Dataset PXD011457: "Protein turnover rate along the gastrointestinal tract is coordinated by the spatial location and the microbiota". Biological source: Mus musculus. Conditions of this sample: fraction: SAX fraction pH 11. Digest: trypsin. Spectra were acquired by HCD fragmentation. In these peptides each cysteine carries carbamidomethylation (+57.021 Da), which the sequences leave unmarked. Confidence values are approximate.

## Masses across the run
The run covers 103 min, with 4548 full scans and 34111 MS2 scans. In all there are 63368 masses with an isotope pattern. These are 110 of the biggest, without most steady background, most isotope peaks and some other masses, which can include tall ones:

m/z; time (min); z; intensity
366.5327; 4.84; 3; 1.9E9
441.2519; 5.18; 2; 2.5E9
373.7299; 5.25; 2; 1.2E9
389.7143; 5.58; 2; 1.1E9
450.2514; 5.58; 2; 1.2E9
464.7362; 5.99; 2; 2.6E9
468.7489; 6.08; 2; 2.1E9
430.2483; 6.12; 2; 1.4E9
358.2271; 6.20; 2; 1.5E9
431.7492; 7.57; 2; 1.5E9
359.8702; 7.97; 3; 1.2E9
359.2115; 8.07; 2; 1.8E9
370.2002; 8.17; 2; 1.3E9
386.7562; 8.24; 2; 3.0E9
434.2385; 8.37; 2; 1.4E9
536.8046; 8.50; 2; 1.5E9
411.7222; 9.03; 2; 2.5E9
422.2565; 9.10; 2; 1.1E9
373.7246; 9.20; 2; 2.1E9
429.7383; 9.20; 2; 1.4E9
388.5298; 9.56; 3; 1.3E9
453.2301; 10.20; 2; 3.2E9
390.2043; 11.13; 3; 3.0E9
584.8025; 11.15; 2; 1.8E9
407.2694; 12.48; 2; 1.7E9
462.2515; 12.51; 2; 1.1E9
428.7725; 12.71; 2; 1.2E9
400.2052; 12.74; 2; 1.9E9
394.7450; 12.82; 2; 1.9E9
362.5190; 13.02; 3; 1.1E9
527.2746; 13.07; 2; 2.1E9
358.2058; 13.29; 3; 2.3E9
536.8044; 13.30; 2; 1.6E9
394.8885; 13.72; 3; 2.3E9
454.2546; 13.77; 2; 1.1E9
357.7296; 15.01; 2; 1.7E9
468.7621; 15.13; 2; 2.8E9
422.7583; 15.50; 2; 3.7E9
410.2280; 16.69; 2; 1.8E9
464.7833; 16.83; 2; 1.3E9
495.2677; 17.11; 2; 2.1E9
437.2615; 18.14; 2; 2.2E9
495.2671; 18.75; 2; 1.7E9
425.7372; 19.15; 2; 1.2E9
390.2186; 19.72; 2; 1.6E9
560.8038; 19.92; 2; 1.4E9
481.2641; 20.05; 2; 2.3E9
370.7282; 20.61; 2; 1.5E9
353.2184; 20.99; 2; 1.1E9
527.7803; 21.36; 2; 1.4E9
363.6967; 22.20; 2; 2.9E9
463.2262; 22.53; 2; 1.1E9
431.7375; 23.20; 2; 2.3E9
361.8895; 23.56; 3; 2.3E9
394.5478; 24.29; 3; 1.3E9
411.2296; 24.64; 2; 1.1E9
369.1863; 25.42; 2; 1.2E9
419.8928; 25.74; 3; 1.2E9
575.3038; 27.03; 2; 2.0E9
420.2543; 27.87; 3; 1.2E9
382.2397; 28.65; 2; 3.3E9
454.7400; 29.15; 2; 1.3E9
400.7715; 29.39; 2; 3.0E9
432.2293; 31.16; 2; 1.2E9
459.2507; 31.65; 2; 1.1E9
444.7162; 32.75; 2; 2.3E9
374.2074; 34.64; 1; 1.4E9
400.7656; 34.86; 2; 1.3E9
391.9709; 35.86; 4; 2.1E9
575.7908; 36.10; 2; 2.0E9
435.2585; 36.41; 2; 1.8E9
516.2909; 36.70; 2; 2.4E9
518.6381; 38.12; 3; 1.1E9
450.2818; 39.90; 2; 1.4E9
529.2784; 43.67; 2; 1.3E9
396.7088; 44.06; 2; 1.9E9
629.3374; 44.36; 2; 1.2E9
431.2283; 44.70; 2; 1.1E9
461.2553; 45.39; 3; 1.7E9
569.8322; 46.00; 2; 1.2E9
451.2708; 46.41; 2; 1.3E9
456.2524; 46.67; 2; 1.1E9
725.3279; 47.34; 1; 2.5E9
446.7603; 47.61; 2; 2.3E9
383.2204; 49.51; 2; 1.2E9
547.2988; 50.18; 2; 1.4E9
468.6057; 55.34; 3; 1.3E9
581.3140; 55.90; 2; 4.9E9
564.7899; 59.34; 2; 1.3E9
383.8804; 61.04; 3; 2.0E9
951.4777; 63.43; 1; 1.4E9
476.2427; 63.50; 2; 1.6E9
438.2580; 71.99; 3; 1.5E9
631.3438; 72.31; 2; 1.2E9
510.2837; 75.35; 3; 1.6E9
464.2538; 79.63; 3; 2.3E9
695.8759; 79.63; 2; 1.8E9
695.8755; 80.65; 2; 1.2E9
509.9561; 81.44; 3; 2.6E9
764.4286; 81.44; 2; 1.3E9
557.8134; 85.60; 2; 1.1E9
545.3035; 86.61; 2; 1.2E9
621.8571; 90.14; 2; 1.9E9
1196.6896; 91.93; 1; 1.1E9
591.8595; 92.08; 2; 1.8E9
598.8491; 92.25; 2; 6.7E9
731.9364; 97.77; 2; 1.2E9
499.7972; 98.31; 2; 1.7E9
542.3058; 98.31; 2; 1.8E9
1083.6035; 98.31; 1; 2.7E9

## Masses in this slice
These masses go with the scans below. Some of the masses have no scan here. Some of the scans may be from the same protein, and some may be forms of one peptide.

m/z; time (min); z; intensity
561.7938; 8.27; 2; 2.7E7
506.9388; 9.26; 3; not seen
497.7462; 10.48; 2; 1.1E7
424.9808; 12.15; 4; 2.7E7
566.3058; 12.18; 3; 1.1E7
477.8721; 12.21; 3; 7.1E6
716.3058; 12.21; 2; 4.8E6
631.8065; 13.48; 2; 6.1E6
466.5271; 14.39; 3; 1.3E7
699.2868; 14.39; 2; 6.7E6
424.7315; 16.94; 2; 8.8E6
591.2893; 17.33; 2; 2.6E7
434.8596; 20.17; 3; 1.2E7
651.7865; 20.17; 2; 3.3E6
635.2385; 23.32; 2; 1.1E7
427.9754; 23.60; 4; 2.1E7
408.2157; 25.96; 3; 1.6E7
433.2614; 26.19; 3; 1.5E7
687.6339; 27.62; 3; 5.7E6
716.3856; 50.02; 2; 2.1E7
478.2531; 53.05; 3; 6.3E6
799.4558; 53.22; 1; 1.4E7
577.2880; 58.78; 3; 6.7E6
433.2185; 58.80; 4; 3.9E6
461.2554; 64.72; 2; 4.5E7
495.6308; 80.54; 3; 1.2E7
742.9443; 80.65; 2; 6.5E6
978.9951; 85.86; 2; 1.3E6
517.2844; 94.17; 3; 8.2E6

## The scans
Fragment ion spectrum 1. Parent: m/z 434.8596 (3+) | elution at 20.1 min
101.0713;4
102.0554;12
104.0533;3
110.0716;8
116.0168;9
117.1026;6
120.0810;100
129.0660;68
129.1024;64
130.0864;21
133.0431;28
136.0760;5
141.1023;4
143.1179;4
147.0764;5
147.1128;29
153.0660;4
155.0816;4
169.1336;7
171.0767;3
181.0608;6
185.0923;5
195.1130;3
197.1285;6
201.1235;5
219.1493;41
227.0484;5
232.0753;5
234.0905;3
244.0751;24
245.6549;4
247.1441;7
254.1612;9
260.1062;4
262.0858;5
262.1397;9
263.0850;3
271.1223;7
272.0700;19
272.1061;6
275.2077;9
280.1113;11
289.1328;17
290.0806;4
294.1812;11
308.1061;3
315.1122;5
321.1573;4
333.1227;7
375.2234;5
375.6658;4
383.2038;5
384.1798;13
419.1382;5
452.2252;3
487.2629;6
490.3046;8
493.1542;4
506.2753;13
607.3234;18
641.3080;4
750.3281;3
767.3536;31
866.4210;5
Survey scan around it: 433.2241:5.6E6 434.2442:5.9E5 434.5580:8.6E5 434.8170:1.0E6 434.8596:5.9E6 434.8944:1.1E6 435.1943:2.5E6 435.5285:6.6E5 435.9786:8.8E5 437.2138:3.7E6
Labelled peaks: 147.11 -> y1+ +K, 275.21 -> y2+ +K, 506.28 -> y4+ +AC, 607.32 -> y5+ +T, 767.35 -> y6+ +C, 384.18 -> y6++, 866.42 -> y7+ +V, 290.08 -> b2+ +EC, 129.10 -> y1-H2O+, 130.09 -> y1-NH3+, 750.33 -> y6-NH3+, 375.67 -> y6-NH3++, 272.07 -> b2-H2O+, 419.14 -> b3-H2O+, 102.06 -> a1+, 262.09 -> a2+, 315.11 -> internal-CTA-H2O, 333.12 -> internal-CTA, 493.15 -> internal-CTAC, 120.08 -> imm F, 133.04 -> imm C(cam)
Putative peptide: ECFVCTACKK
Confidence in the match: 0.99
Source protein: Four and a half LIM domains protein 2 (Fhl2, O70433)

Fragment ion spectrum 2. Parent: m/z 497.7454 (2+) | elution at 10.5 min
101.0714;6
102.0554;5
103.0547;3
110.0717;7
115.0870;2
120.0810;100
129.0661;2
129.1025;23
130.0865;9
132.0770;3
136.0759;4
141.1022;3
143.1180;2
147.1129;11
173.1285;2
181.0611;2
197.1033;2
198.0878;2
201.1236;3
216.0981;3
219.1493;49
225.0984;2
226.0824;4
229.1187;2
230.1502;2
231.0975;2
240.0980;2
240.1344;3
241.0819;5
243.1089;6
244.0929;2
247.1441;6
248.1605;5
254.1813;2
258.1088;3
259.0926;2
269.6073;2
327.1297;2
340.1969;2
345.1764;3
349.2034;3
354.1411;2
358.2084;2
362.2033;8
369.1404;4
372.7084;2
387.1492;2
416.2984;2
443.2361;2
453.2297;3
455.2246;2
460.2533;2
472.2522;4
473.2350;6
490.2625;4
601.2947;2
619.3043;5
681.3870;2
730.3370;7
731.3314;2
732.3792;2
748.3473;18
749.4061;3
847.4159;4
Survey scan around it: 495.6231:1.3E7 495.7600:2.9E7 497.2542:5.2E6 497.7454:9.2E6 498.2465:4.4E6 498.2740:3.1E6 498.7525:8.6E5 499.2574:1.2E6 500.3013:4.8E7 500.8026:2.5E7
Labelled peaks: 147.11 -> y1+ +K, 248.16 -> y2+ +T, 362.20 -> y3+ +N, 490.26 -> y4+ +Q, 619.30 -> y5+ +E, 748.35 -> y6+ +E, 847.42 -> y7+ +V, 247.14 -> b2+ +FV, 129.10 -> y1-H2O+, 130.09 -> y1-NH3+, 230.15 -> y2-H2O+, 345.18 -> y3-NH3+, 472.25 -> y4-H2O+, 473.24 -> y4-NH3+, 601.29 -> y5-H2O+, 730.34 -> y6-H2O+, 219.15 -> a2+, 198.09 -> internal-NT-H2O, 201.12 -> internal-VE-CO, 216.10 -> internal-NT, 229.12 -> internal-VE, 231.10 -> internal-EE-CO, 240.10 -> internal-EQ-H2O, 241.08 -> internal-EE-H2O, 243.11 -> internal-QN, 258.11 -> internal-EQ, 259.09 -> internal-EE, 369.14 -> internal-EEQ-H2O, 387.15 -> internal-EEQ, 101.07 -> imm Q, 102.06 -> imm E, 120.08 -> imm F
Putative peptide: FVEEQNTK
Confidence in the match: 0.99
Source protein: Synapse-associated protein 1 (Syap1, Q9D5V6)

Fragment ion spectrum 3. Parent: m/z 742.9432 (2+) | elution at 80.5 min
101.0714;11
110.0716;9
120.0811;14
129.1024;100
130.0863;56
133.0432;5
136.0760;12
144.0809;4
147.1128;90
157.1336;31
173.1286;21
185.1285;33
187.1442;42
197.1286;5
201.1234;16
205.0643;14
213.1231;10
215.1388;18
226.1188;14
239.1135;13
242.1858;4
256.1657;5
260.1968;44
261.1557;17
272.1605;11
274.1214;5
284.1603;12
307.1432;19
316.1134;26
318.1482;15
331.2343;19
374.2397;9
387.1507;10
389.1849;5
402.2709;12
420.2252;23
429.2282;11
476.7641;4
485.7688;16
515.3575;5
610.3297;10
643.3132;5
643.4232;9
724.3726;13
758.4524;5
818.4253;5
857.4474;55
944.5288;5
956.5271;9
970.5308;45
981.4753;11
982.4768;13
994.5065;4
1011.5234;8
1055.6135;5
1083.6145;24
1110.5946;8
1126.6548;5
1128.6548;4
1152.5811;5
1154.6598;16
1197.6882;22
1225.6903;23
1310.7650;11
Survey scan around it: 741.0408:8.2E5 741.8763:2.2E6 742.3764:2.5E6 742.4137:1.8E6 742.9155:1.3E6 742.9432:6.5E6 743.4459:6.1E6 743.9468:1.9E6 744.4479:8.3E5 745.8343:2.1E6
Labelled peaks: 147.11 -> y1+ +K, 260.20 -> y2+ +L, 331.23 -> y3+ +A, 402.27 -> y4+ +A, 515.36 -> y5+ +L, 215.14 -> b2+ +TI, 857.45 -> b8+, 429.23 -> b8++, 970.53 -> b9+ +I, 485.77 -> b9++, 1083.61 -> b10+ +L, 1154.66 -> b11+ +A, 1225.69 -> b12+ +A, 129.10 -> y1-H2O+, 130.09 -> y1-NH3+, 242.19 -> y2-H2O+, 197.13 -> b2-H2O+, 610.33 -> b6-NH3+, 420.23 -> b8-H2O++, 476.76 -> b9-H2O++, 187.14 -> a2+, 1055.61 -> a10+, 1126.65 -> a11+, 1197.69 -> a12+, 157.13 -> internal-IA-CO, 185.13 -> internal-IA, 256.17 -> internal-IAA
Putative peptide: TIAARNTEILAALK
Confidence in the match: 0.99
Source protein: Protein MON2 homolog (Mon2, Q80TL7)
Likely co-fragmented peptide: ARGLPDNISSVLNK [z=2] - 261.16 -> y2+, 374.24 -> y3+, 724.37 -> b7+, 1011.52 -> b10+, 1110.59 -> b11+

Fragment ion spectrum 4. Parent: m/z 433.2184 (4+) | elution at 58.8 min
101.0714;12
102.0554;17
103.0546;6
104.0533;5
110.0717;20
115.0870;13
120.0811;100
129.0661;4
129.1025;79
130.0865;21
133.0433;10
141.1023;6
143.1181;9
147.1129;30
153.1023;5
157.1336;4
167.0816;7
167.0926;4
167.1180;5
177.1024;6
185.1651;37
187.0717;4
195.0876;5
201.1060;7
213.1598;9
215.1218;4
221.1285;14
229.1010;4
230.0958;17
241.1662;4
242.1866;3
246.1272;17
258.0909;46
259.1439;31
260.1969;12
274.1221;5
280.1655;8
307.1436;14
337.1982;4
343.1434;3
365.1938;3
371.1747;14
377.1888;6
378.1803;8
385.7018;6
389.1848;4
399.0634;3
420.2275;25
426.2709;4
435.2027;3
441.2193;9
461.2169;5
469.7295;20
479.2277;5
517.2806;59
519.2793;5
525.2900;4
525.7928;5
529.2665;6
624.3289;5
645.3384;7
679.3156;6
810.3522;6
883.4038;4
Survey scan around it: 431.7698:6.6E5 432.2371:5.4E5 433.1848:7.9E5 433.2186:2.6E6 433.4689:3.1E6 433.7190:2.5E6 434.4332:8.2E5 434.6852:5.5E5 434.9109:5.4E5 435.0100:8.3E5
Labelled peaks: 147.11 -> y1+ +K, 260.20 -> y2+ +L, 420.23 -> y3+ +C, 517.28 -> y4+ +P, 259.14 -> y4++, 645.34 -> y6+ +GA, 624.33 -> b6+, 377.19 -> b7++ +E, 441.22 -> b8++ +Q, 469.73 -> b9++ +G, 129.10 -> y1-H2O+, 130.09 -> y1-NH3+, 242.19 -> y2-H2O+, 461.22 -> b9-NH3++, 129.07 -> internal-GA, 167.09 -> internal-GH-CO, 195.09 -> internal-GH, 230.10 -> internal-PC-CO, 246.13 -> internal-CL-CO, 258.09 -> internal-PC, 274.12 -> internal-CL, 365.19 -> internal-GLGH, 371.17 -> internal-PCL, 101.07 -> imm Q, 102.06 -> imm E, 104.05 -> imm M, 110.07 -> imm H, 120.08 -> imm F, 133.04 -> imm C(cam)
Putative peptide: KMGLGHEQGFGAPCLK
Confidence in the match: 0.99
Source protein: Testin (Tes, Q921W7)

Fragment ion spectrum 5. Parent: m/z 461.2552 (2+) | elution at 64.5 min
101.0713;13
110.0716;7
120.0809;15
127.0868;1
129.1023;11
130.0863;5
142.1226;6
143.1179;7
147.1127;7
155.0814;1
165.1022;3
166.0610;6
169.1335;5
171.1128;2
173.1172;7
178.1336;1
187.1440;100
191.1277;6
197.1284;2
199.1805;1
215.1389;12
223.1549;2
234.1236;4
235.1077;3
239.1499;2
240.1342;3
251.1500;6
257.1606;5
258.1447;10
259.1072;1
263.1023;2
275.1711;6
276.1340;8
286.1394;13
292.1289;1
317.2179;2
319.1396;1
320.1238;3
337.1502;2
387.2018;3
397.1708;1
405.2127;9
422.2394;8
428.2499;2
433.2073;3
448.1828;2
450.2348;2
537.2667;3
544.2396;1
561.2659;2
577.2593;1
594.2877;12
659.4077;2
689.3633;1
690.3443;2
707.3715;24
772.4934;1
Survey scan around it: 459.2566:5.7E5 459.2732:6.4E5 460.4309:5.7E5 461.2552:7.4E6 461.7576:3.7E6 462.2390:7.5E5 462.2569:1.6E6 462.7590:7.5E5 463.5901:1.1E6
Labelled peaks: 147.11 -> y1+ +K, 275.17 -> y2+ +Q, 422.24 -> y3+ +F, 537.27 -> y4+ +D, 594.29 -> y5+ +G, 707.37 -> y6+ +L, 215.14 -> b2+ +TI, 129.10 -> y1-H2O+, 130.09 -> y1-NH3+, 257.16 -> y2-H2O+, 258.14 -> y2-NH3+, 405.21 -> y3-NH3+, 577.26 -> y5-NH3+, 689.36 -> y6-H2O+, 690.34 -> y6-NH3+, 197.13 -> b2-H2O+, 187.14 -> a2+, 143.12 -> internal-LG-CO, 171.11 -> internal-LG, 235.11 -> internal-DF-CO, 263.10 -> internal-DF, 276.13 -> internal-FQ, 286.14 -> internal-LGD, 320.12 -> internal-GDF, 433.21 -> internal-LGDF, 448.18 -> internal-GDFQ, 101.07 -> imm Q, 120.08 -> imm F
Putative peptide: TILGDFQK
Confidence in the match: 0.99
Source protein: Synapse-associated protein 1 (Syap1, Q9D5V6)

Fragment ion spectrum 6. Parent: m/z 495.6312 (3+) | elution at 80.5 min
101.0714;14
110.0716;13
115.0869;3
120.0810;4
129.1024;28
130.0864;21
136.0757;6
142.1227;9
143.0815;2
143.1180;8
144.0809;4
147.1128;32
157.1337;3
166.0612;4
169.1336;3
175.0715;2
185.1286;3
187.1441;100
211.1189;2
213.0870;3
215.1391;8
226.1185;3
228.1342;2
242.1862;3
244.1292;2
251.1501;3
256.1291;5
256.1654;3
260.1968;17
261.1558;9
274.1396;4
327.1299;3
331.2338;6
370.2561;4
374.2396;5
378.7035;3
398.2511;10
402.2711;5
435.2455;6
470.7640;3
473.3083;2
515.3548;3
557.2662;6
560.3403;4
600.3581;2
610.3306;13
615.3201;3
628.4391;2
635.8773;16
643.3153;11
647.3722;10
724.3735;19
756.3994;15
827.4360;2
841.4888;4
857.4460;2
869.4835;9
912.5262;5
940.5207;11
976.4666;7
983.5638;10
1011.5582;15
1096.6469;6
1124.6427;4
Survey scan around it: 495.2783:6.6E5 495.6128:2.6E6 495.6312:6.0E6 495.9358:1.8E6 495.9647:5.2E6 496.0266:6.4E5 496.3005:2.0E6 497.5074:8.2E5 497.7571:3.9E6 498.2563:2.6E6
Same neutral mass as scan 3, in a different charge state and at about the same time. Recurring here: that scan's b2+, b8+, y1+, y2+, y3+, y4+ and y5+.
Labelled peaks: 147.11 -> y1+ +K, 260.20 -> y2+ +L, 331.23 -> y3+ +A, 402.27 -> y4+ +A, 515.35 -> y5+ +L, 628.44 -> y6+ +I, 600.36 -> y11++, 635.88 -> y12++ +A, 215.14 -> b2+ +TI, 857.45 -> b8+, 129.10 -> y1-H2O+, 130.09 -> y1-NH3+, 242.19 -> y2-H2O+, 610.33 -> b6-NH3+, 187.14 -> a2+, 115.09 -> internal-AA-CO, 143.08 -> internal-AA, 157.13 -> internal-IA-CO, 185.13 -> internal-IA, 256.17 -> internal-IAA
Putative peptide: TIAARNTEILAALK
Confidence in the match: 0.95
Source protein: Protein MON2 homolog (Mon2, Q80TL7)
Likely co-fragmented peptide: ARGLPDNISSVLNK [z=3] - 261.16 -> y2+, 374.24 -> y3+, 398.25 -> b4+, 473.31 -> y4+, 560.34 -> y5+, 647.37 -> y6+, 724.37 -> b7+

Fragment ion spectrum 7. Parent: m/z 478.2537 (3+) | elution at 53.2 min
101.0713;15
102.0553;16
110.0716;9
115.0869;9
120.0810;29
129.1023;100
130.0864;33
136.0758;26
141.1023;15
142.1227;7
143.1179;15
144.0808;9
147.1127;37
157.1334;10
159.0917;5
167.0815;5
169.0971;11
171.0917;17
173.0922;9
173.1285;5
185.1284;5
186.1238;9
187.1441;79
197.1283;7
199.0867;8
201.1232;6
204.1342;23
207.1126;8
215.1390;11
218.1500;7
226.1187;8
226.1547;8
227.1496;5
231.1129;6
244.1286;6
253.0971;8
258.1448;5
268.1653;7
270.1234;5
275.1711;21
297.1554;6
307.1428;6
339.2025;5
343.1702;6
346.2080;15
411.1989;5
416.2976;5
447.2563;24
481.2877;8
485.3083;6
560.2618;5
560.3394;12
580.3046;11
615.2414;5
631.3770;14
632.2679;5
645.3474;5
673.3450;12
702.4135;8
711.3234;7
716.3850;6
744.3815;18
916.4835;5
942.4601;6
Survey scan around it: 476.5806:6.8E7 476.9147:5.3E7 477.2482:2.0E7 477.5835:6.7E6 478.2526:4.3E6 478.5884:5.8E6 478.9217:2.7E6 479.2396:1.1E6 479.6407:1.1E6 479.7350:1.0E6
Labelled peaks: 147.11 -> y1+ +K, 204.13 -> y2+ +G, 275.17 -> y3+ +A, 346.21 -> y4+ +A, 447.26 -> y5+ +T, 560.34 -> y6+ +L, 631.38 -> y7+ +A, 702.41 -> y8+ +A, 632.27 -> b5+, 129.10 -> y1-H2O+, 130.09 -> y1-NH3+, 186.12 -> y2-H2O+, 258.14 -> y3-NH3+, 615.24 -> b5-NH3+, 101.07 -> a1+, 226.12 -> internal-TAA-H2O, 244.13 -> internal-TAA, 102.06 -> imm E
Putative peptide: QMKN(+0.98)EVAALTAAGK
Confidence in the match: 0.65
Next best: Q(+0.98)MKNEVAALTAAGK - 0.15
Source protein: ATP synthase F(1) complex subunit gamma, mitochondrial (Atp5f1c, Q91VR2), if the peptide is right

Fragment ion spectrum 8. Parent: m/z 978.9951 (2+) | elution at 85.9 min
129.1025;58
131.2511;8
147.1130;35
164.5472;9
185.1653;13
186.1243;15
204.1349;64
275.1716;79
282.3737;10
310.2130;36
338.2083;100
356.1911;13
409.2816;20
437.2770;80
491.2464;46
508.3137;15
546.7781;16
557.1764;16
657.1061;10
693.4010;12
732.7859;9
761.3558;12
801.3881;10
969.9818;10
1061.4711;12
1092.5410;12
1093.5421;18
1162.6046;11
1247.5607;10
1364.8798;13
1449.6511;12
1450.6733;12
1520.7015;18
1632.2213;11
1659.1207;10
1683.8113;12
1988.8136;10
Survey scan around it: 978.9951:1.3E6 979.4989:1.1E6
Labelled peaks: 147.11 -> y1+ +K, 204.13 -> y2+ +G, 275.17 -> y3+ +A, 491.25 -> y5+ +SE, 1092.54 -> y10+, 546.78 -> y10++, 1520.70 -> y15+, 338.21 -> b3+ +(-17.03)-QLI, 437.28 -> b4+ +V, 508.31 -> b5+ +A, 693.40 -> b7+ +NA, 129.10 -> y1-H2O+, 186.12 -> y2-H2O+, 1247.56 -> y12-NH3+, 801.39 -> y16-H2O++, 310.21 -> a3+, 409.28 -> a4+, 969.98 -> precursor-H2O++, 356.19 -> internal-VANA
Putative peptide: (-17.03)-QLIVANAGDSRCVVSEAGK
Confidence in the match: 0.99
Source protein: Protein phosphatase 1G (Ppm1g, Q61074)

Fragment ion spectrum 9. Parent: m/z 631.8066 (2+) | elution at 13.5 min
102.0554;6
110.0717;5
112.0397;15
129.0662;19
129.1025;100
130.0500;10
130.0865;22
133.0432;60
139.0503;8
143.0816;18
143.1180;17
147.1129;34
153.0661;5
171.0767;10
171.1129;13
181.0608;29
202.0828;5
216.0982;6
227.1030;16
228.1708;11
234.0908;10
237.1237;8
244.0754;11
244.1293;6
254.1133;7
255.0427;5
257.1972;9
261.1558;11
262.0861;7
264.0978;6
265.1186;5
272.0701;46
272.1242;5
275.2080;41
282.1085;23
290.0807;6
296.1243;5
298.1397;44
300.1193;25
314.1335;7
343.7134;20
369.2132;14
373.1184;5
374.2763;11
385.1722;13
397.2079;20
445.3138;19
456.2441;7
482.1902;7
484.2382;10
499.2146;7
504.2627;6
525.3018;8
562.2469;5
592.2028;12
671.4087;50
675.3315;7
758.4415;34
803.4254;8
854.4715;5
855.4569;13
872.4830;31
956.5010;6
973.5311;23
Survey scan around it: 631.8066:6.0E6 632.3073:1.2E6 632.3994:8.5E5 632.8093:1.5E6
Labelled peaks: 147.11 -> y1+ +K, 275.21 -> y2+ +K, 374.28 -> y3+ +V, 445.31 -> y4+ +A, 671.41 -> y6+ +PE, 758.44 -> y7+ +S, 872.48 -> y8+ +N, 973.53 -> y9+ +T, 130.05 -> b1+ +(+42.01)-S, 290.08 -> b2+ +C, 592.20 -> b5+ +TNS, 129.10 -> y1-H2O+, 130.09 -> y1-NH3+, 257.20 -> y2-H2O+, 854.47 -> y8-H2O+, 855.46 -> y8-NH3+, 956.50 -> y9-NH3+, 272.07 -> b2-H2O+, 373.12 -> b3-H2O+, 102.06 -> a1+, 262.09 -> a2+, 296.12 -> internal-SPE-H2O, 298.14 -> internal-PEA, 314.13 -> internal-SPE, 385.17 -> internal-SPEA, 397.21 -> internal-PEAV, 525.30 -> internal-PEAVK, 133.04 -> imm C(cam)
Putative peptide: (+42.01)-SCTNSPEAVKK
Confidence in the match: 0.99
Source protein: Protein MON2 homolog (Mon2, Q80TL7)

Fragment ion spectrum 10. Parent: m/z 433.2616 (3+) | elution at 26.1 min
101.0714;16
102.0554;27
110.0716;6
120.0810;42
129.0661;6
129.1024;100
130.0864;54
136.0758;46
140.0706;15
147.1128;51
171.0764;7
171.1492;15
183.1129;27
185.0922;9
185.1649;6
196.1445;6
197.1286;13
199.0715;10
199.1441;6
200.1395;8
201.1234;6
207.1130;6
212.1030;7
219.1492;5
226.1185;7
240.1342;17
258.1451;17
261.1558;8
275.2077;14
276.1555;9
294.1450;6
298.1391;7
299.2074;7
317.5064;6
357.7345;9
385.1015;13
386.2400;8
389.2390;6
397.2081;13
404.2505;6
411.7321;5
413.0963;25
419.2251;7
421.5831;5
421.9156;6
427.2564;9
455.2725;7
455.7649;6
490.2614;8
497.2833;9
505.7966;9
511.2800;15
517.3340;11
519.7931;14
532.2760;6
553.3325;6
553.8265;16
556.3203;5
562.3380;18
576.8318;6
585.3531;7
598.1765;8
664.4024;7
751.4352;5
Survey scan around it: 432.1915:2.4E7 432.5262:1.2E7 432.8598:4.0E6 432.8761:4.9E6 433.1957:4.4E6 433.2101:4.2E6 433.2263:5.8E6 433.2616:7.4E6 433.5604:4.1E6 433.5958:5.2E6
Labelled peaks: 147.11 -> y1+ +K, 357.73 -> y6++, 585.35 -> y10++, 455.27 -> b4+, 455.76 -> b8++, 519.79 -> b9++ +Q, 129.10 -> y1-H2O+, 130.09 -> y1-NH3+, 411.73 -> b7-NH3++, 511.28 -> b9-NH3++, 101.07 -> a1+, 427.26 -> precursor-H2O+++, 102.06 -> imm E
Putative peptide: QLGREVRAQLK
Confidence in the match: 0.99
Source protein: Syntaxin-4 (Stx4, P70452)

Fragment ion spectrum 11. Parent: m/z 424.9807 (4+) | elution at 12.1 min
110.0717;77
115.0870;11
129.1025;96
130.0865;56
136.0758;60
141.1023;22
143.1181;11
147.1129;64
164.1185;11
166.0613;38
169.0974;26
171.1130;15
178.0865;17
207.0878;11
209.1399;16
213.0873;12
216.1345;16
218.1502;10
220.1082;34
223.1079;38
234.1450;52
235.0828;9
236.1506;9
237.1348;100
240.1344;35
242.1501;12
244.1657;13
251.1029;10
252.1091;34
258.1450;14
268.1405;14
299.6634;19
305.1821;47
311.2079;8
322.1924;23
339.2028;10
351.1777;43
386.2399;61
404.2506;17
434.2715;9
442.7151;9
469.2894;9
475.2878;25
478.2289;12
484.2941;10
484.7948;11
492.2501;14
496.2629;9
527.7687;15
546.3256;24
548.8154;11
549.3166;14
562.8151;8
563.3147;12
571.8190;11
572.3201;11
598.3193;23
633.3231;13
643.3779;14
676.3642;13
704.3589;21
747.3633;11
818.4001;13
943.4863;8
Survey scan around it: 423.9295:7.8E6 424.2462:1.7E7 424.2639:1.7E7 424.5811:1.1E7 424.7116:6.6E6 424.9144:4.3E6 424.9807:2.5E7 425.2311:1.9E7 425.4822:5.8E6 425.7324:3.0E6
Labelled peaks: 147.11 -> y1+ +K, 234.15 -> y2+ +S, 305.18 -> y3+ +A, 404.25 -> y4+ +V, 475.29 -> y5+ +A, 546.33 -> y6+ +A, 643.38 -> y7+ +P, 322.19 -> y7++, 237.13 -> b2+ +VH, 351.18 -> b3+ +N, 492.25 -> b9++, 527.77 -> b10++ +A, 129.10 -> y1-H2O+, 130.09 -> y1-NH3+, 216.13 -> y2-H2O+, 386.24 -> y4-H2O+, 209.14 -> a2+, 141.10 -> internal-PA-CO, 143.12 -> internal-AV-CO, 169.10 -> internal-PA, 171.11 -> internal-AV, 240.13 -> internal-APA, 242.15 -> internal-AAV, 252.11 -> internal-HN, 258.15 -> internal-VAS, 339.20 -> internal-PAAV, 496.26 -> internal-PAGNR, 633.32 -> internal-PAGNRH, 110.07 -> imm H
Putative peptide: VHNPAGNRHAPAAVASK
Confidence in the match: 0.99
Source protein: Testin (Tes, Q921W7)

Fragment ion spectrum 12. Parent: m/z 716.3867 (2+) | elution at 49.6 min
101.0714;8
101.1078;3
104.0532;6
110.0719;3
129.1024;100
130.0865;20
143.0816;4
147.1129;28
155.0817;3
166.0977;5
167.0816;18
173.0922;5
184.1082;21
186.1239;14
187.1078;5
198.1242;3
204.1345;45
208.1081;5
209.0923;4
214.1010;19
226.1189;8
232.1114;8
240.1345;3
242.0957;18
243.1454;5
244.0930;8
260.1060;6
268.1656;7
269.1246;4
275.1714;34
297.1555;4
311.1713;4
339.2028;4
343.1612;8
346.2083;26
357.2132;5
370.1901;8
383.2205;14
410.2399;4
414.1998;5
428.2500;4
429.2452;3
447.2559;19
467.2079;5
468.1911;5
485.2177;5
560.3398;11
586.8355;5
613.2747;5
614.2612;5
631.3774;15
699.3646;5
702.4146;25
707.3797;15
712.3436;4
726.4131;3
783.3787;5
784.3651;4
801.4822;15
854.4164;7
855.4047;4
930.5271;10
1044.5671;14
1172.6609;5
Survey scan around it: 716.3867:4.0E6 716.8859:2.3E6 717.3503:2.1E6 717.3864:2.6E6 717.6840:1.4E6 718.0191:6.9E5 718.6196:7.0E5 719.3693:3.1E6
Labelled peaks: 147.11 -> y1+ +K, 204.13 -> y2+ +G, 275.17 -> y3+ +A, 346.21 -> y4+ +A, 447.26 -> y5+ +T, 560.34 -> y6+ +L, 631.38 -> y7+ +A, 702.41 -> y8+ +A, 801.48 -> y9+ +V, 930.53 -> y10+ +E, 1044.57 -> y11+ +N, 1172.66 -> y12+ +K, 586.84 -> y12++, 260.11 -> b2+ +QM, 129.10 -> y1-H2O+, 130.09 -> y1-NH3+, 186.12 -> y2-H2O+, 187.11 -> y2-NH3+, 429.25 -> y5-H2O+, 242.10 -> b2-H2O+, 370.19 -> b3-H2O+, 485.22 -> b4-NH3+, 613.27 -> b5-H2O+, 614.26 -> b5-NH3+, 712.34 -> b6-H2O+, 783.38 -> b7-H2O+, 784.37 -> b7-NH3+, 854.42 -> b8-H2O+, 855.40 -> b8-NH3+, 101.07 -> a1+, 232.11 -> a2+, 707.38 -> precursor-H2O++, 143.08 -> internal-AA, 155.08 -> internal-TA-H2O, 173.09 -> internal-TA, 243.15 -> internal-KN, 244.09 -> internal-NE, 343.16 -> internal-NEV, 357.21 -> internal-AALT, 414.20 -> internal-NEVA, 101.11 -> imm K, 104.05 -> imm M
Putative peptide: QMKNEVAALTAAGK
Confidence in the match: 0.99
Source protein: ATP synthase F(1) complex subunit gamma, mitochondrial (Atp5f1c, Q91VR2)

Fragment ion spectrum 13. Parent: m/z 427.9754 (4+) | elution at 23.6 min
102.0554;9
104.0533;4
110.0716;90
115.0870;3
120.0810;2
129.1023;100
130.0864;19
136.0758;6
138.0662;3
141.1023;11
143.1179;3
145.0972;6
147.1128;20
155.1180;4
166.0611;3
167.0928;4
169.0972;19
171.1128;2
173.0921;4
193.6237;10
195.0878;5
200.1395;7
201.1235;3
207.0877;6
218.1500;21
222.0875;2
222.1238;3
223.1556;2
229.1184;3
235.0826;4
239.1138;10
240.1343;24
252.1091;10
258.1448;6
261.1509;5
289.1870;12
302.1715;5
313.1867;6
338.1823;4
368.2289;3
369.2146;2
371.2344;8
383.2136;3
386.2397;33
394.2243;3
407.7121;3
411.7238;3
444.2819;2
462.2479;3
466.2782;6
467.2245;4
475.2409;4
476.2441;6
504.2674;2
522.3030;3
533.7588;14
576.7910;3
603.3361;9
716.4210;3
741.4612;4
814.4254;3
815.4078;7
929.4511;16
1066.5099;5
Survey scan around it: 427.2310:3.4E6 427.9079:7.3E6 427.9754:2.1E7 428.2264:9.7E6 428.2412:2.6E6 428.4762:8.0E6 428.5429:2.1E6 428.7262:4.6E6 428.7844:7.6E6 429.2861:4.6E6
Labelled peaks: 147.11 -> y1+ +K, 218.15 -> y2+ +A, 289.19 -> y3+ +A, 145.10 -> y3++, 386.24 -> y4+ +P, 193.62 -> y4++, 252.11 -> b2+ +HN, 261.15 -> b4++ +IR, 383.21 -> b6++ +LM, 411.72 -> b7++ +G, 476.24 -> b8++ +E, 1066.51 -> b9+ +D, 533.76 -> b9++, 129.10 -> y1-H2O+, 130.09 -> y1-NH3+, 200.14 -> y2-H2O+, 201.12 -> y2-NH3+, 368.23 -> y4-H2O+, 369.21 -> y4-NH3+, 313.19 -> y6-H2O++, 235.08 -> b2-NH3+, 504.27 -> b4-NH3+, 141.10 -> internal-PA-CO, 169.10 -> internal-PA, 240.13 -> internal-PAA, 258.14 -> internal-EK, 102.06 -> imm E, 104.05 -> imm M, 110.07 -> imm H
Putative peptide: HNIRLMGEDEKPAAK
Confidence in the match: 0.99
Source protein: Prefoldin subunit 2 (Pfdn2, O70591)

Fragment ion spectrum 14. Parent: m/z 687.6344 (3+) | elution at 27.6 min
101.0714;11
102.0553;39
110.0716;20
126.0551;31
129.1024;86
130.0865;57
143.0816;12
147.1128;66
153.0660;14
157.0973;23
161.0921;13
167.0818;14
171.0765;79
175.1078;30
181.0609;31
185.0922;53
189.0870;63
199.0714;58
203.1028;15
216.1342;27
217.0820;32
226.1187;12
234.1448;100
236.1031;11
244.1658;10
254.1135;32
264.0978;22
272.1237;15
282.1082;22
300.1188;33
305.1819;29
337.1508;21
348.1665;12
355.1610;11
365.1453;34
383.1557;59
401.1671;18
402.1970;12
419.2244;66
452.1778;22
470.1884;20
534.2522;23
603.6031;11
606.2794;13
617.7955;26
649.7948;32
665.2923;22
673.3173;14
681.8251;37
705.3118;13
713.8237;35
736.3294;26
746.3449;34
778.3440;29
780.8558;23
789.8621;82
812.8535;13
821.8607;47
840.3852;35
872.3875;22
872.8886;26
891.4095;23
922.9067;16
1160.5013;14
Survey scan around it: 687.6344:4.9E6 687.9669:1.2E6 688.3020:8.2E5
Labelled peaks: 147.11 -> y1+ +K, 234.14 -> y2+ +S, 305.18 -> y3+ +A, 419.22 -> y4+ +N, 534.25 -> y5+ +D, 665.29 -> y6+ +M, 736.33 -> y7+ +A, 606.28 -> y11++, 649.79 -> y12++ +S, 713.82 -> y13++ +Q, 778.34 -> y14++ +E, 821.86 -> y15++ +S, 872.39 -> y16++ +T, 922.91 -> y17++ +T, 217.08 -> b2+ +ES, 129.10 -> y1-H2O+, 130.09 -> y1-NH3+, 216.13 -> y2-H2O+, 402.20 -> y4-NH3+, 617.80 -> y12-CH4SO++, 681.83 -> y13-CH4SO++, 705.31 -> y13-NH3++, 746.34 -> y14-CH4SO++, 789.86 -> y15-CH4SO++, 812.85 -> y15-H2O++, 840.39 -> y16-CH4SO++, 199.07 -> b2-H2O+, 300.12 -> b3-H2O+, 401.17 -> b4-H2O+, 102.06 -> a1+, 189.09 -> a2+, 175.11 -> internal-TT-CO, 185.09 -> internal-TT-H2O, 203.10 -> internal-TT, 101.07 -> imm Q, 872.89 -> y16++ M+1
Putative peptide: ESTTSEQSARM(+15.99)TAMDNASK
Confidence in the match: 0.99
Source protein: ATP synthase F(1) complex subunit gamma, mitochondrial (Atp5f1c, Q91VR2)

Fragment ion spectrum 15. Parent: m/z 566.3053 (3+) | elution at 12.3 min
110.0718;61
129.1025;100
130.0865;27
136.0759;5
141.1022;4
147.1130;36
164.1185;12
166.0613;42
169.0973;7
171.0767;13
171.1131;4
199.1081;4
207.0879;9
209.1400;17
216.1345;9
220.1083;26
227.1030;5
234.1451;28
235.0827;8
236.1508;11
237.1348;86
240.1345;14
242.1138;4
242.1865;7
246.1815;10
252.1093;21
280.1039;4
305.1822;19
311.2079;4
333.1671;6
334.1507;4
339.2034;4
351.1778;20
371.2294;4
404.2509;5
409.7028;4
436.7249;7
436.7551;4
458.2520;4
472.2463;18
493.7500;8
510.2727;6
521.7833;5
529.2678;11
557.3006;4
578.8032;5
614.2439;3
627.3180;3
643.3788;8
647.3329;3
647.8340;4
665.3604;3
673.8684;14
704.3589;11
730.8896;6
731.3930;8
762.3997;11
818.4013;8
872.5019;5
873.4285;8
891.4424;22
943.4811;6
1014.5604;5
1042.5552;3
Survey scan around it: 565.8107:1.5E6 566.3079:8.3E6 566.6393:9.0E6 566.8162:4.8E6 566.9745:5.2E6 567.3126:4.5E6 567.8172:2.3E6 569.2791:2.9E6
Same neutral mass as scan 11, at another charge and at about the same time. Recurring here: that scan's b2+, b3+, y1+, y2+, y3+, y4+ and y7+.
Labelled peaks: 147.11 -> y1+ +K, 234.15 -> y2+ +S, 305.18 -> y3+ +A, 404.25 -> y4+ +V, 643.38 -> y7+ +PAA, 673.87 -> y14++, 730.89 -> y15++ +N, 237.13 -> b2+ +VH, 351.18 -> b3+ +N, 647.33 -> b13++, 129.10 -> y1-H2O+, 130.09 -> y1-NH3+, 216.13 -> y2-H2O+, 665.36 -> y14-NH3++, 333.17 -> b3-H2O+, 334.15 -> b3-NH3+, 209.14 -> a2+, 141.10 -> internal-PA-CO, 169.10 -> internal-PA, 171.11 -> internal-AV, 240.13 -> internal-APA, 252.11 -> internal-HN, 339.20 -> internal-PAAV, 110.07 -> imm H, 647.83 -> b13++ M+1, 731.39 -> y15++ M+1
Putative peptide: VHNPAGNRHAPAAVASK
Confidence in the match: 0.90
Source protein: Testin (Tes, Q921W7)

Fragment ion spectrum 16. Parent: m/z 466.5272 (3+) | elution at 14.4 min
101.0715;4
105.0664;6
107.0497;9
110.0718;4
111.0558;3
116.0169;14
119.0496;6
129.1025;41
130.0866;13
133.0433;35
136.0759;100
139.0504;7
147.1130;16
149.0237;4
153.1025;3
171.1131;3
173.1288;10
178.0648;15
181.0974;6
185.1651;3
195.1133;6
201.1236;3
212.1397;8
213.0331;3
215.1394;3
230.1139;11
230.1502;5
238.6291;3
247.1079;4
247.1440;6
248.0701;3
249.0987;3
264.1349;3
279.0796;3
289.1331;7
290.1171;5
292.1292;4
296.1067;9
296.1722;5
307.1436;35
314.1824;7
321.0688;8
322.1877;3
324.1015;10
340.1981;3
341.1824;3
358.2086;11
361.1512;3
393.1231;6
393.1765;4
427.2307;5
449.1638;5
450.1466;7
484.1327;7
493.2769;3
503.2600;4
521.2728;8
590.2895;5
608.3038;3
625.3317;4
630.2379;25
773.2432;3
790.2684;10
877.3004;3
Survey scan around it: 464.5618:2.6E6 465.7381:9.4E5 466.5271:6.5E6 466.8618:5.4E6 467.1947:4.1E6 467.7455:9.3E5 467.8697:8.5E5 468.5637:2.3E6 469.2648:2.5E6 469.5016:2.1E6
Labelled peaks: 147.11 -> y1+ +K, 307.14 -> y2+ +C, 630.24 -> y4+ +YC, 790.27 -> y5+ +C, 877.30 -> y6+ +S, 230.15 -> b2+ +KT, 358.21 -> b3+ +Q, 521.27 -> b4+ +Y, 608.30 -> b5+ +S, 129.10 -> y1-H2O+, 130.09 -> y1-NH3+, 289.13 -> y2-H2O+, 290.12 -> y2-NH3+, 449.16 -> y3-H2O+, 450.15 -> y3-NH3+, 773.24 -> y5-NH3+, 212.14 -> b2-H2O+, 340.20 -> b3-H2O+, 341.18 -> b3-NH3+, 503.26 -> b4-H2O+, 590.29 -> b5-H2O+, 493.28 -> a4+, 230.11 -> internal-TQ, 248.07 -> internal-SC, 264.13 -> internal-QY-CO, 292.13 -> internal-QY, 296.11 -> internal-CY-CO, 321.07 -> internal-CC, 324.10 -> internal-CY, 393.18 -> internal-TQY, 484.13 -> internal-CYC, 101.07 -> imm Q, 133.04 -> imm C(cam), 136.08 -> imm Y
Putative peptide: KTQYSCYCCK
Confidence in the match: 0.99
Source protein: Testin (Tes, Q921W7)

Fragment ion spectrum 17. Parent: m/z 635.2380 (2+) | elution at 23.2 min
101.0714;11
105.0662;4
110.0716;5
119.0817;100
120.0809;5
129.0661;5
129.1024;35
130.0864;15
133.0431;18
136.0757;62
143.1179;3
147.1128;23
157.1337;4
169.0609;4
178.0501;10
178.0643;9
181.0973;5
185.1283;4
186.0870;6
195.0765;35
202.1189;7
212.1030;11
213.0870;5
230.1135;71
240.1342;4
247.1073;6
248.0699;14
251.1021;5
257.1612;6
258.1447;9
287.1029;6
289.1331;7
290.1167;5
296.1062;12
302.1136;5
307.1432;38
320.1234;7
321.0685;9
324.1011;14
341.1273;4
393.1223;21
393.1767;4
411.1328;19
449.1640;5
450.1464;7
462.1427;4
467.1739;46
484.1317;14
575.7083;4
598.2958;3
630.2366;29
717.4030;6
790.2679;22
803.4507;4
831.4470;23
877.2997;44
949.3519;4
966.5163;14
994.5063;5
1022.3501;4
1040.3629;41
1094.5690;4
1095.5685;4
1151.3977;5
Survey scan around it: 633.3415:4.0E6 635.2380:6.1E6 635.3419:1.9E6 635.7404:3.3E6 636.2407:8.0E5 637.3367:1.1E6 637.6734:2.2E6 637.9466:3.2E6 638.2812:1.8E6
Against scan 16, this peptide measures about 128.10 Da lighter. Shared peaks include scan 16's y1+, y2+, y4+, y5+ and y6+. Shifted by that mass: scan 16's b3+ to 230.11 (b2+ here), b4+ to 393.18 (b3+ here).
Labelled peaks: 147.11 -> y1+ +K, 307.14 -> y2+ +C, 467.17 -> y3+ +C, 630.24 -> y4+ +Y, 790.27 -> y5+ +C, 877.30 -> y6+ +S, 1040.36 -> y7+ +Y, 230.11 -> b2+ +TQ, 393.18 -> b3+ +Y, 129.10 -> y1-H2O+, 130.09 -> y1-NH3+, 289.13 -> y2-H2O+, 290.12 -> y2-NH3+, 449.16 -> y3-H2O+, 450.15 -> y3-NH3+, 1022.35 -> y7-H2O+, 1151.40 -> y8-NH3+, 575.71 -> y8-H2O++, 212.10 -> b2-H2O+, 213.09 -> b2-NH3+, 202.12 -> a2+, 248.07 -> internal-SC, 251.10 -> internal-YS, 296.11 -> internal-CY-CO, 321.07 -> internal-CC, 324.10 -> internal-CY, 393.12 -> internal-YSC-H2O, 411.13 -> internal-YSC, 484.13 -> internal-CYC, 101.07 -> imm Q, 133.04 -> imm C(cam), 136.08 -> imm Y
Putative peptide: TQYSCYCCK
Confidence in the match: 0.99
Source protein: Testin (Tes, Q921W7)

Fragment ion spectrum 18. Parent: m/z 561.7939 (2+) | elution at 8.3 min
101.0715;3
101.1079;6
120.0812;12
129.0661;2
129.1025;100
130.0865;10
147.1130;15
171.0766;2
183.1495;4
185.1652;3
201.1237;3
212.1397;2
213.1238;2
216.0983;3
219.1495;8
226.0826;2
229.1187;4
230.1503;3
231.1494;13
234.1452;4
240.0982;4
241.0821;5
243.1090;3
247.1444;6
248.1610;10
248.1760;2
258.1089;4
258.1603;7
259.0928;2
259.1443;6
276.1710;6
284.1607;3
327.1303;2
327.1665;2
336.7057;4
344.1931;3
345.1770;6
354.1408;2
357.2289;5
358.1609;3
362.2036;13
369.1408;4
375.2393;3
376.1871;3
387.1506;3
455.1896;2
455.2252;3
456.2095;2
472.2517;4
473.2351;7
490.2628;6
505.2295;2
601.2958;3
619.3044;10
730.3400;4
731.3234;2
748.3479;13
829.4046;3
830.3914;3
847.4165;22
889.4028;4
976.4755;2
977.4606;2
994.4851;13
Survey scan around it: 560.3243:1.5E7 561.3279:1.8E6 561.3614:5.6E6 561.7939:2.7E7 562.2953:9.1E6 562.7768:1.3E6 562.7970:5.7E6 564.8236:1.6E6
Against scan 2, this peptide measures about 128.10 Da heavier. Recurring here: scan 2's y1+, y2+, y3+, y4+, y5+, y6+ and y7+. Moved by the same mass: scan 2's b2+ to 375.24 (b3+ here).
Labelled peaks: 147.11 -> y1+ +K, 248.16 -> y2+ +T, 362.20 -> y3+ +N, 490.26 -> y4+ +Q, 619.30 -> y5+ +E, 748.35 -> y6+ +E, 847.42 -> y7+ +V, 994.49 -> y8+ +F, 276.17 -> b2+ +KF, 375.24 -> b3+ +V, 976.48 -> b8+, 129.10 -> y1-H2O+, 130.09 -> y1-NH3+, 230.15 -> y2-H2O+, 344.19 -> y3-H2O+, 345.18 -> y3-NH3+, 472.25 -> y4-H2O+, 473.24 -> y4-NH3+, 601.30 -> y5-H2O+, 730.34 -> y6-H2O+, 731.32 -> y6-NH3+, 829.40 -> y7-H2O+, 830.39 -> y7-NH3+, 977.46 -> y8-NH3+, 258.16 -> b2-H2O+, 259.14 -> b2-NH3+, 357.23 -> b3-H2O+, 101.11 -> a1+, 248.18 -> a2+, 201.12 -> internal-VE-CO, 216.10 -> internal-NT, 219.15 -> internal-FV-CO, 229.12 -> internal-VE, 240.10 -> internal-EQ-H2O, 241.08 -> internal-EE-H2O, 243.11 -> internal-QN, 247.14 -> internal-FV, 258.11 -> internal-EQ, 259.09 -> internal-EE, 358.16 -> internal-VEE, 369.14 -> internal-EEQ-H2O, 376.19 -> internal-FVE, 387.15 -> internal-EEQ, 505.23 -> internal-FVEE, 101.07 -> imm Q, 120.08 -> imm F
Putative peptide: KFVEEQNTK
Confidence in the match: 0.99
Source protein: Synapse-associated protein 1 (Syap1, Q9D5V6)

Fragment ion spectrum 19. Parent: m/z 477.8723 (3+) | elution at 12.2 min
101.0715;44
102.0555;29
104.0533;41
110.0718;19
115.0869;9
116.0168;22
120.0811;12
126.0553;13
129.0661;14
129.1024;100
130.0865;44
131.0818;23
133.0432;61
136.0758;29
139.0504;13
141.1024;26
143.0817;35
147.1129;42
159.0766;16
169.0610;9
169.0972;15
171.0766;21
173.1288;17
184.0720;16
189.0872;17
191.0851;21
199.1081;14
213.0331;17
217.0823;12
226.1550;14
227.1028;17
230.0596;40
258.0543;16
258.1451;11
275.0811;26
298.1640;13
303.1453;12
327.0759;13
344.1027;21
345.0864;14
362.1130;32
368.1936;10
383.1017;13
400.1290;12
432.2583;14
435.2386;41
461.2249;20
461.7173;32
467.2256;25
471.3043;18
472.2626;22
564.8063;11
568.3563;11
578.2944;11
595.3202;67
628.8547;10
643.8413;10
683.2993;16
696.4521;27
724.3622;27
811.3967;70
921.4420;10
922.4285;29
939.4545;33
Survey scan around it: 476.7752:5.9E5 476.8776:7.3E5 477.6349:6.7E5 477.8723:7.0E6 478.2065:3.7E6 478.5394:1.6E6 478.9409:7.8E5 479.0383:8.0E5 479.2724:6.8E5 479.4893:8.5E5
Labelled peaks: 147.11 -> y1+ +K, 432.26 -> y3+ +RE, 595.32 -> y4+ +Y, 298.16 -> y4++, 724.36 -> y5+ +E, 811.40 -> y6+ +S, 939.45 -> y7+ +Q, 275.08 -> b2+ +CN, 362.11 -> b3+ +S, 129.10 -> y1-H2O+, 130.09 -> y1-NH3+, 258.15 -> y2-H2O+, 578.29 -> y4-NH3+, 921.44 -> y7-H2O+, 922.43 -> y7-NH3+, 461.22 -> y7-H2O++, 461.72 -> y7-NH3++, 258.05 -> b2-NH3+, 344.10 -> b3-H2O+, 345.09 -> b3-NH3+, 133.04 -> a1+, 189.09 -> internal-SE-CO, 217.08 -> internal-SE, 101.07 -> imm Q, 102.06 -> imm E, 104.05 -> imm M, 136.08 -> imm Y
Putative peptide: CNSMQSEYREK
Confidence in the match: 0.99
Source protein: Syntaxin-4 (Stx4, P70452)

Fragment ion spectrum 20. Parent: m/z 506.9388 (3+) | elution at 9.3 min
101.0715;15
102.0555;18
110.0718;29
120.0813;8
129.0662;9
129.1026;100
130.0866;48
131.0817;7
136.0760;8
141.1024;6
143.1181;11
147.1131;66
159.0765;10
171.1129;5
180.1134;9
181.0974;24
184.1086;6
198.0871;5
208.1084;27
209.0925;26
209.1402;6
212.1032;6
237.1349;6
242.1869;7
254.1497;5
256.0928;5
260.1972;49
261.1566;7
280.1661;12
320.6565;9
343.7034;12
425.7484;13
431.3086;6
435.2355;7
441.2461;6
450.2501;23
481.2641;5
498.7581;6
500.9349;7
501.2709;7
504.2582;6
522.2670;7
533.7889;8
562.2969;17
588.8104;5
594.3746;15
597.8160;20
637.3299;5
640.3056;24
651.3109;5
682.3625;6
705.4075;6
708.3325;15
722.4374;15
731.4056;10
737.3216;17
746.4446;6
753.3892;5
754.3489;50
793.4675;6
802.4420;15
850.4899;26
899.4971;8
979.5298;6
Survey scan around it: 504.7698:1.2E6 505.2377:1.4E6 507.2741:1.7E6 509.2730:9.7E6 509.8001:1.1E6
Labelled peaks: 147.11 -> y1+ +K, 431.31 -> y3+ +RK, 594.37 -> y4+ +Y, 722.44 -> y5+ +Q, 793.47 -> y6+ +A, 850.49 -> y7+ +G, 425.75 -> y7++, 979.53 -> y8+ +E, 533.79 -> y9++ +S, 562.30 -> y10++ +G, 597.82 -> y11++ +A, 129.10 -> y1-H2O+, 130.09 -> y1-NH3+, 705.41 -> y5-NH3+, 481.26 -> y8-H2O++, 588.81 -> y11-H2O++, 208.11 -> b2-H2O+, 209.09 -> b2-NH3+, 435.24 -> b5-H2O+, 522.27 -> b6-H2O+, 651.31 -> b7-H2O+, 708.33 -> b8-H2O+, 101.07 -> a1+, 500.93 -> precursor-H2O+++, 129.07 -> internal-AG, 143.12 -> internal-VA-CO, 171.11 -> internal-VA, 102.06 -> imm E, 136.08 -> imm Y, 501.27 -> precursor-H2O+++ M+1
Putative peptide: QPVAGSEGAQYRKK
Confidence in the match: 0.99
Source protein: Testin (Tes, Q921W7)
Likely co-fragmented peptide: NPAERADLK [z=2] - 212.10 -> b2+, 260.20 -> y2+, 731.41 -> y6+, 754.35 -> b7+, 802.44 -> y7+, 899.50 -> y8+

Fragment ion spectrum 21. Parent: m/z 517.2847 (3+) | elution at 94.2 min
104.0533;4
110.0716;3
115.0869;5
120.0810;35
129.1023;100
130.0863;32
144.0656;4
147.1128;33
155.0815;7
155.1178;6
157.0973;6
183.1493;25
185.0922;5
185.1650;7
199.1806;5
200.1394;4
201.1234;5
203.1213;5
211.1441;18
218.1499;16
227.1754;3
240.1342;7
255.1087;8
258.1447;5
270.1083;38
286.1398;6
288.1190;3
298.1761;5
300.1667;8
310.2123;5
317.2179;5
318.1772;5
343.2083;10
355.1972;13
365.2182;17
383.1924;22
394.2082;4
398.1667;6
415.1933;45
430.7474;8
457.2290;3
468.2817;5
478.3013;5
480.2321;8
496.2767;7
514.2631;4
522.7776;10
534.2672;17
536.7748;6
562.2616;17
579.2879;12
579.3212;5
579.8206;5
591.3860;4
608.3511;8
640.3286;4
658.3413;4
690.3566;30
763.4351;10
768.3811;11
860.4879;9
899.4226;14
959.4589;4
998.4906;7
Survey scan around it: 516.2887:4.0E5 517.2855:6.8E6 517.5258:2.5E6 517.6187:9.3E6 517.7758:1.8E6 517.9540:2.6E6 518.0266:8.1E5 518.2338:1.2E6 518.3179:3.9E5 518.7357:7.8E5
Labelled peaks: 147.11 -> y1+ +K, 218.15 -> y2+ +A, 365.22 -> y3+ +F, 478.30 -> y4+ +I, 591.39 -> y5+ +L, 763.44 -> y7+ +GD, 860.49 -> y8+ +P, 430.75 -> y8++, 144.07 -> b1+ +(+42.01)-T, 300.17 -> b2+ +R, 415.19 -> b3+ +D, 562.26 -> b4+ +F, 690.36 -> b5+ +K, 394.21 -> b6++ +P, 959.46 -> b8+ +GD, 480.23 -> b8++, 536.77 -> b9++ +L, 129.10 -> y1-H2O+, 130.09 -> y1-NH3+, 200.14 -> y2-H2O+, 201.12 -> y2-NH3+, 398.17 -> b3-NH3+, 658.34 -> b11-NH3++, 534.27 -> a4+, 155.08 -> internal-PG, 199.18 -> internal-LI-CO, 227.18 -> internal-LI, 270.11 -> internal-PGD, 286.14 -> internal-GDL, 383.19 -> internal-PGDL, 496.28 -> internal-PGDLI, 120.08 -> imm F
Putative peptide: (+42.01)-TRDFKPGDLIFAK
Confidence in the match: 0.99
Source protein: PC4 and SFRS1-interacting protein (Psip1, Q99JF8)

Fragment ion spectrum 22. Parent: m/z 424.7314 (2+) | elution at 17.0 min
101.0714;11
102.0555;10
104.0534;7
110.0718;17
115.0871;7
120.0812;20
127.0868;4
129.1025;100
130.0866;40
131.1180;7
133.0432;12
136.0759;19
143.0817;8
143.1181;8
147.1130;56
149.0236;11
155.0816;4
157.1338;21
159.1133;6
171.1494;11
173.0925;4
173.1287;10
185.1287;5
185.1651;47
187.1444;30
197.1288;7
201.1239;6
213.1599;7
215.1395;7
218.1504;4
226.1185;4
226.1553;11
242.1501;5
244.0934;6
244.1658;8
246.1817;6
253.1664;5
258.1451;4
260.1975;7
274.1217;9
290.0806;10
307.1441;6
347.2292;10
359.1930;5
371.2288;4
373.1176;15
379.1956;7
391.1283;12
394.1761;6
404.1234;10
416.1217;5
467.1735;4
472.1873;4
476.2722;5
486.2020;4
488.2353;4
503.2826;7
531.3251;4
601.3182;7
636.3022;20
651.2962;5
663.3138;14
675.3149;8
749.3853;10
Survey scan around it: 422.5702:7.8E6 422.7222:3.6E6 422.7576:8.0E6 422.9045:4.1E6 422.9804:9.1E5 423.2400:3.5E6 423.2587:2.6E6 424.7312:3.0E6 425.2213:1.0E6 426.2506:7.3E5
Labelled peaks: 147.11 -> y1+ +K, 246.18 -> y2+ +V, 347.23 -> y3+ +T, 476.27 -> y4+ +E, 636.30 -> y5+ +C, 749.39 -> y6+ +L, 213.16 -> b2+ +VL, 129.10 -> y1-H2O+, 130.09 -> y1-NH3+, 185.17 -> a2+, 373.12 -> internal-CET-H2O, 391.13 -> internal-CET, 102.06 -> imm E, 133.04 -> imm C(cam)
Putative peptide: VLCETVK
Confidence in the match: 0.99
Source protein: Diacylglycerol kinase delta (Dgkd, E9PUQ8)

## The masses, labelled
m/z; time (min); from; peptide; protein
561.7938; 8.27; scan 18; KFVEEQNTK; Syap1
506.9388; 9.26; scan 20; QPVAGSEGAQYRKK; Tes
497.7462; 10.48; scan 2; FVEEQNTK; Syap1
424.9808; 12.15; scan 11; VHNPAGNRHAPAAVASK; Tes
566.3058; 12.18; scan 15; VHNPAGNRHAPAAVASK; Tes
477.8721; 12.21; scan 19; CNSMQSEYREK; Stx4
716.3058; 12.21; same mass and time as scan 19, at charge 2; CNSMQSEYREK; Stx4
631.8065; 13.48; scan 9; (+42.01)-SCTNSPEAVKK; Mon2
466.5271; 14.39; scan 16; KTQYSCYCCK; Tes
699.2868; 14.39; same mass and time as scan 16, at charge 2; KTQYSCYCCK; Tes
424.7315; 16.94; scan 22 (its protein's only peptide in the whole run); VLCETVK; Dgkd (rests on one peptide)
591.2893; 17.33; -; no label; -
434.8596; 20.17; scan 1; ECFVCTACKK; Fhl2
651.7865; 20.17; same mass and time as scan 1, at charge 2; ECFVCTACKK; Fhl2
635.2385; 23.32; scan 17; TQYSCYCCK; Tes
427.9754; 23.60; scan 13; HNIRLMGEDEKPAAK; Pfdn2
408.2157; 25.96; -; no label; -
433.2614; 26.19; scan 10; QLGREVRAQLK; Stx4
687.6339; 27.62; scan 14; ESTTSEQSARM(+15.99)TAMDNASK; Atp5f1c
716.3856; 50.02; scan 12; QMKNEVAALTAAGK; Atp5f1c
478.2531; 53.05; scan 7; QMKN(+0.98)EVAALTAAGK (uncertain); Atp5f1c, if the peptide is right
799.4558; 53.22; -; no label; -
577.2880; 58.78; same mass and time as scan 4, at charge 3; KMGLGHEQGFGAPCLK; Tes
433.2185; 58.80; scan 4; KMGLGHEQGFGAPCLK; Tes
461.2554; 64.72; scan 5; TILGDFQK; Syap1
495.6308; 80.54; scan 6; TIAARNTEILAALK; Mon2
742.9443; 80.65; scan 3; TIAARNTEILAALK; Mon2
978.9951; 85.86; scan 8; (-17.03)-QLIVANAGDSRCVVSEAGK; Ppm1g
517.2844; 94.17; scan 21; (+42.01)-TRDFKPGDLIFAK; Psip1

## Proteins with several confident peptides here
- Scans 2, 5 and 18: 3 peptides of Synapse-associated protein 1 (Syap1, Q9D5V6). These scans cover residues 113-120 and 124-132 of its 365 residues.
- Scans 3, 6 and 9: 2 peptides of Protein MON2 homolog (Mon2, Q80TL7). These scans cover residues 2-12 and 48-61 of its 1715 residues.
- Scans 4, 11, 15, 16, 17 and 20: 5 peptides of Testin (Tes, Q921W7). These scans cover residues 9-24, 135-148, 205-221 and 229-238 of its 419 residues.
- Scans 10 and 19: 2 peptides of Syntaxin-4 (Stx4, P70452). These scans cover residues 92-102 and 141-151 of its 298 residues.
- Scans 12 and 14: 2 peptides of ATP synthase F(1) complex subunit gamma, mitochondrial (Atp5f1c, Q91VR2). These scans cover residues 113-126 and 244-262 of its 298 residues. Scan 7 may belong here too.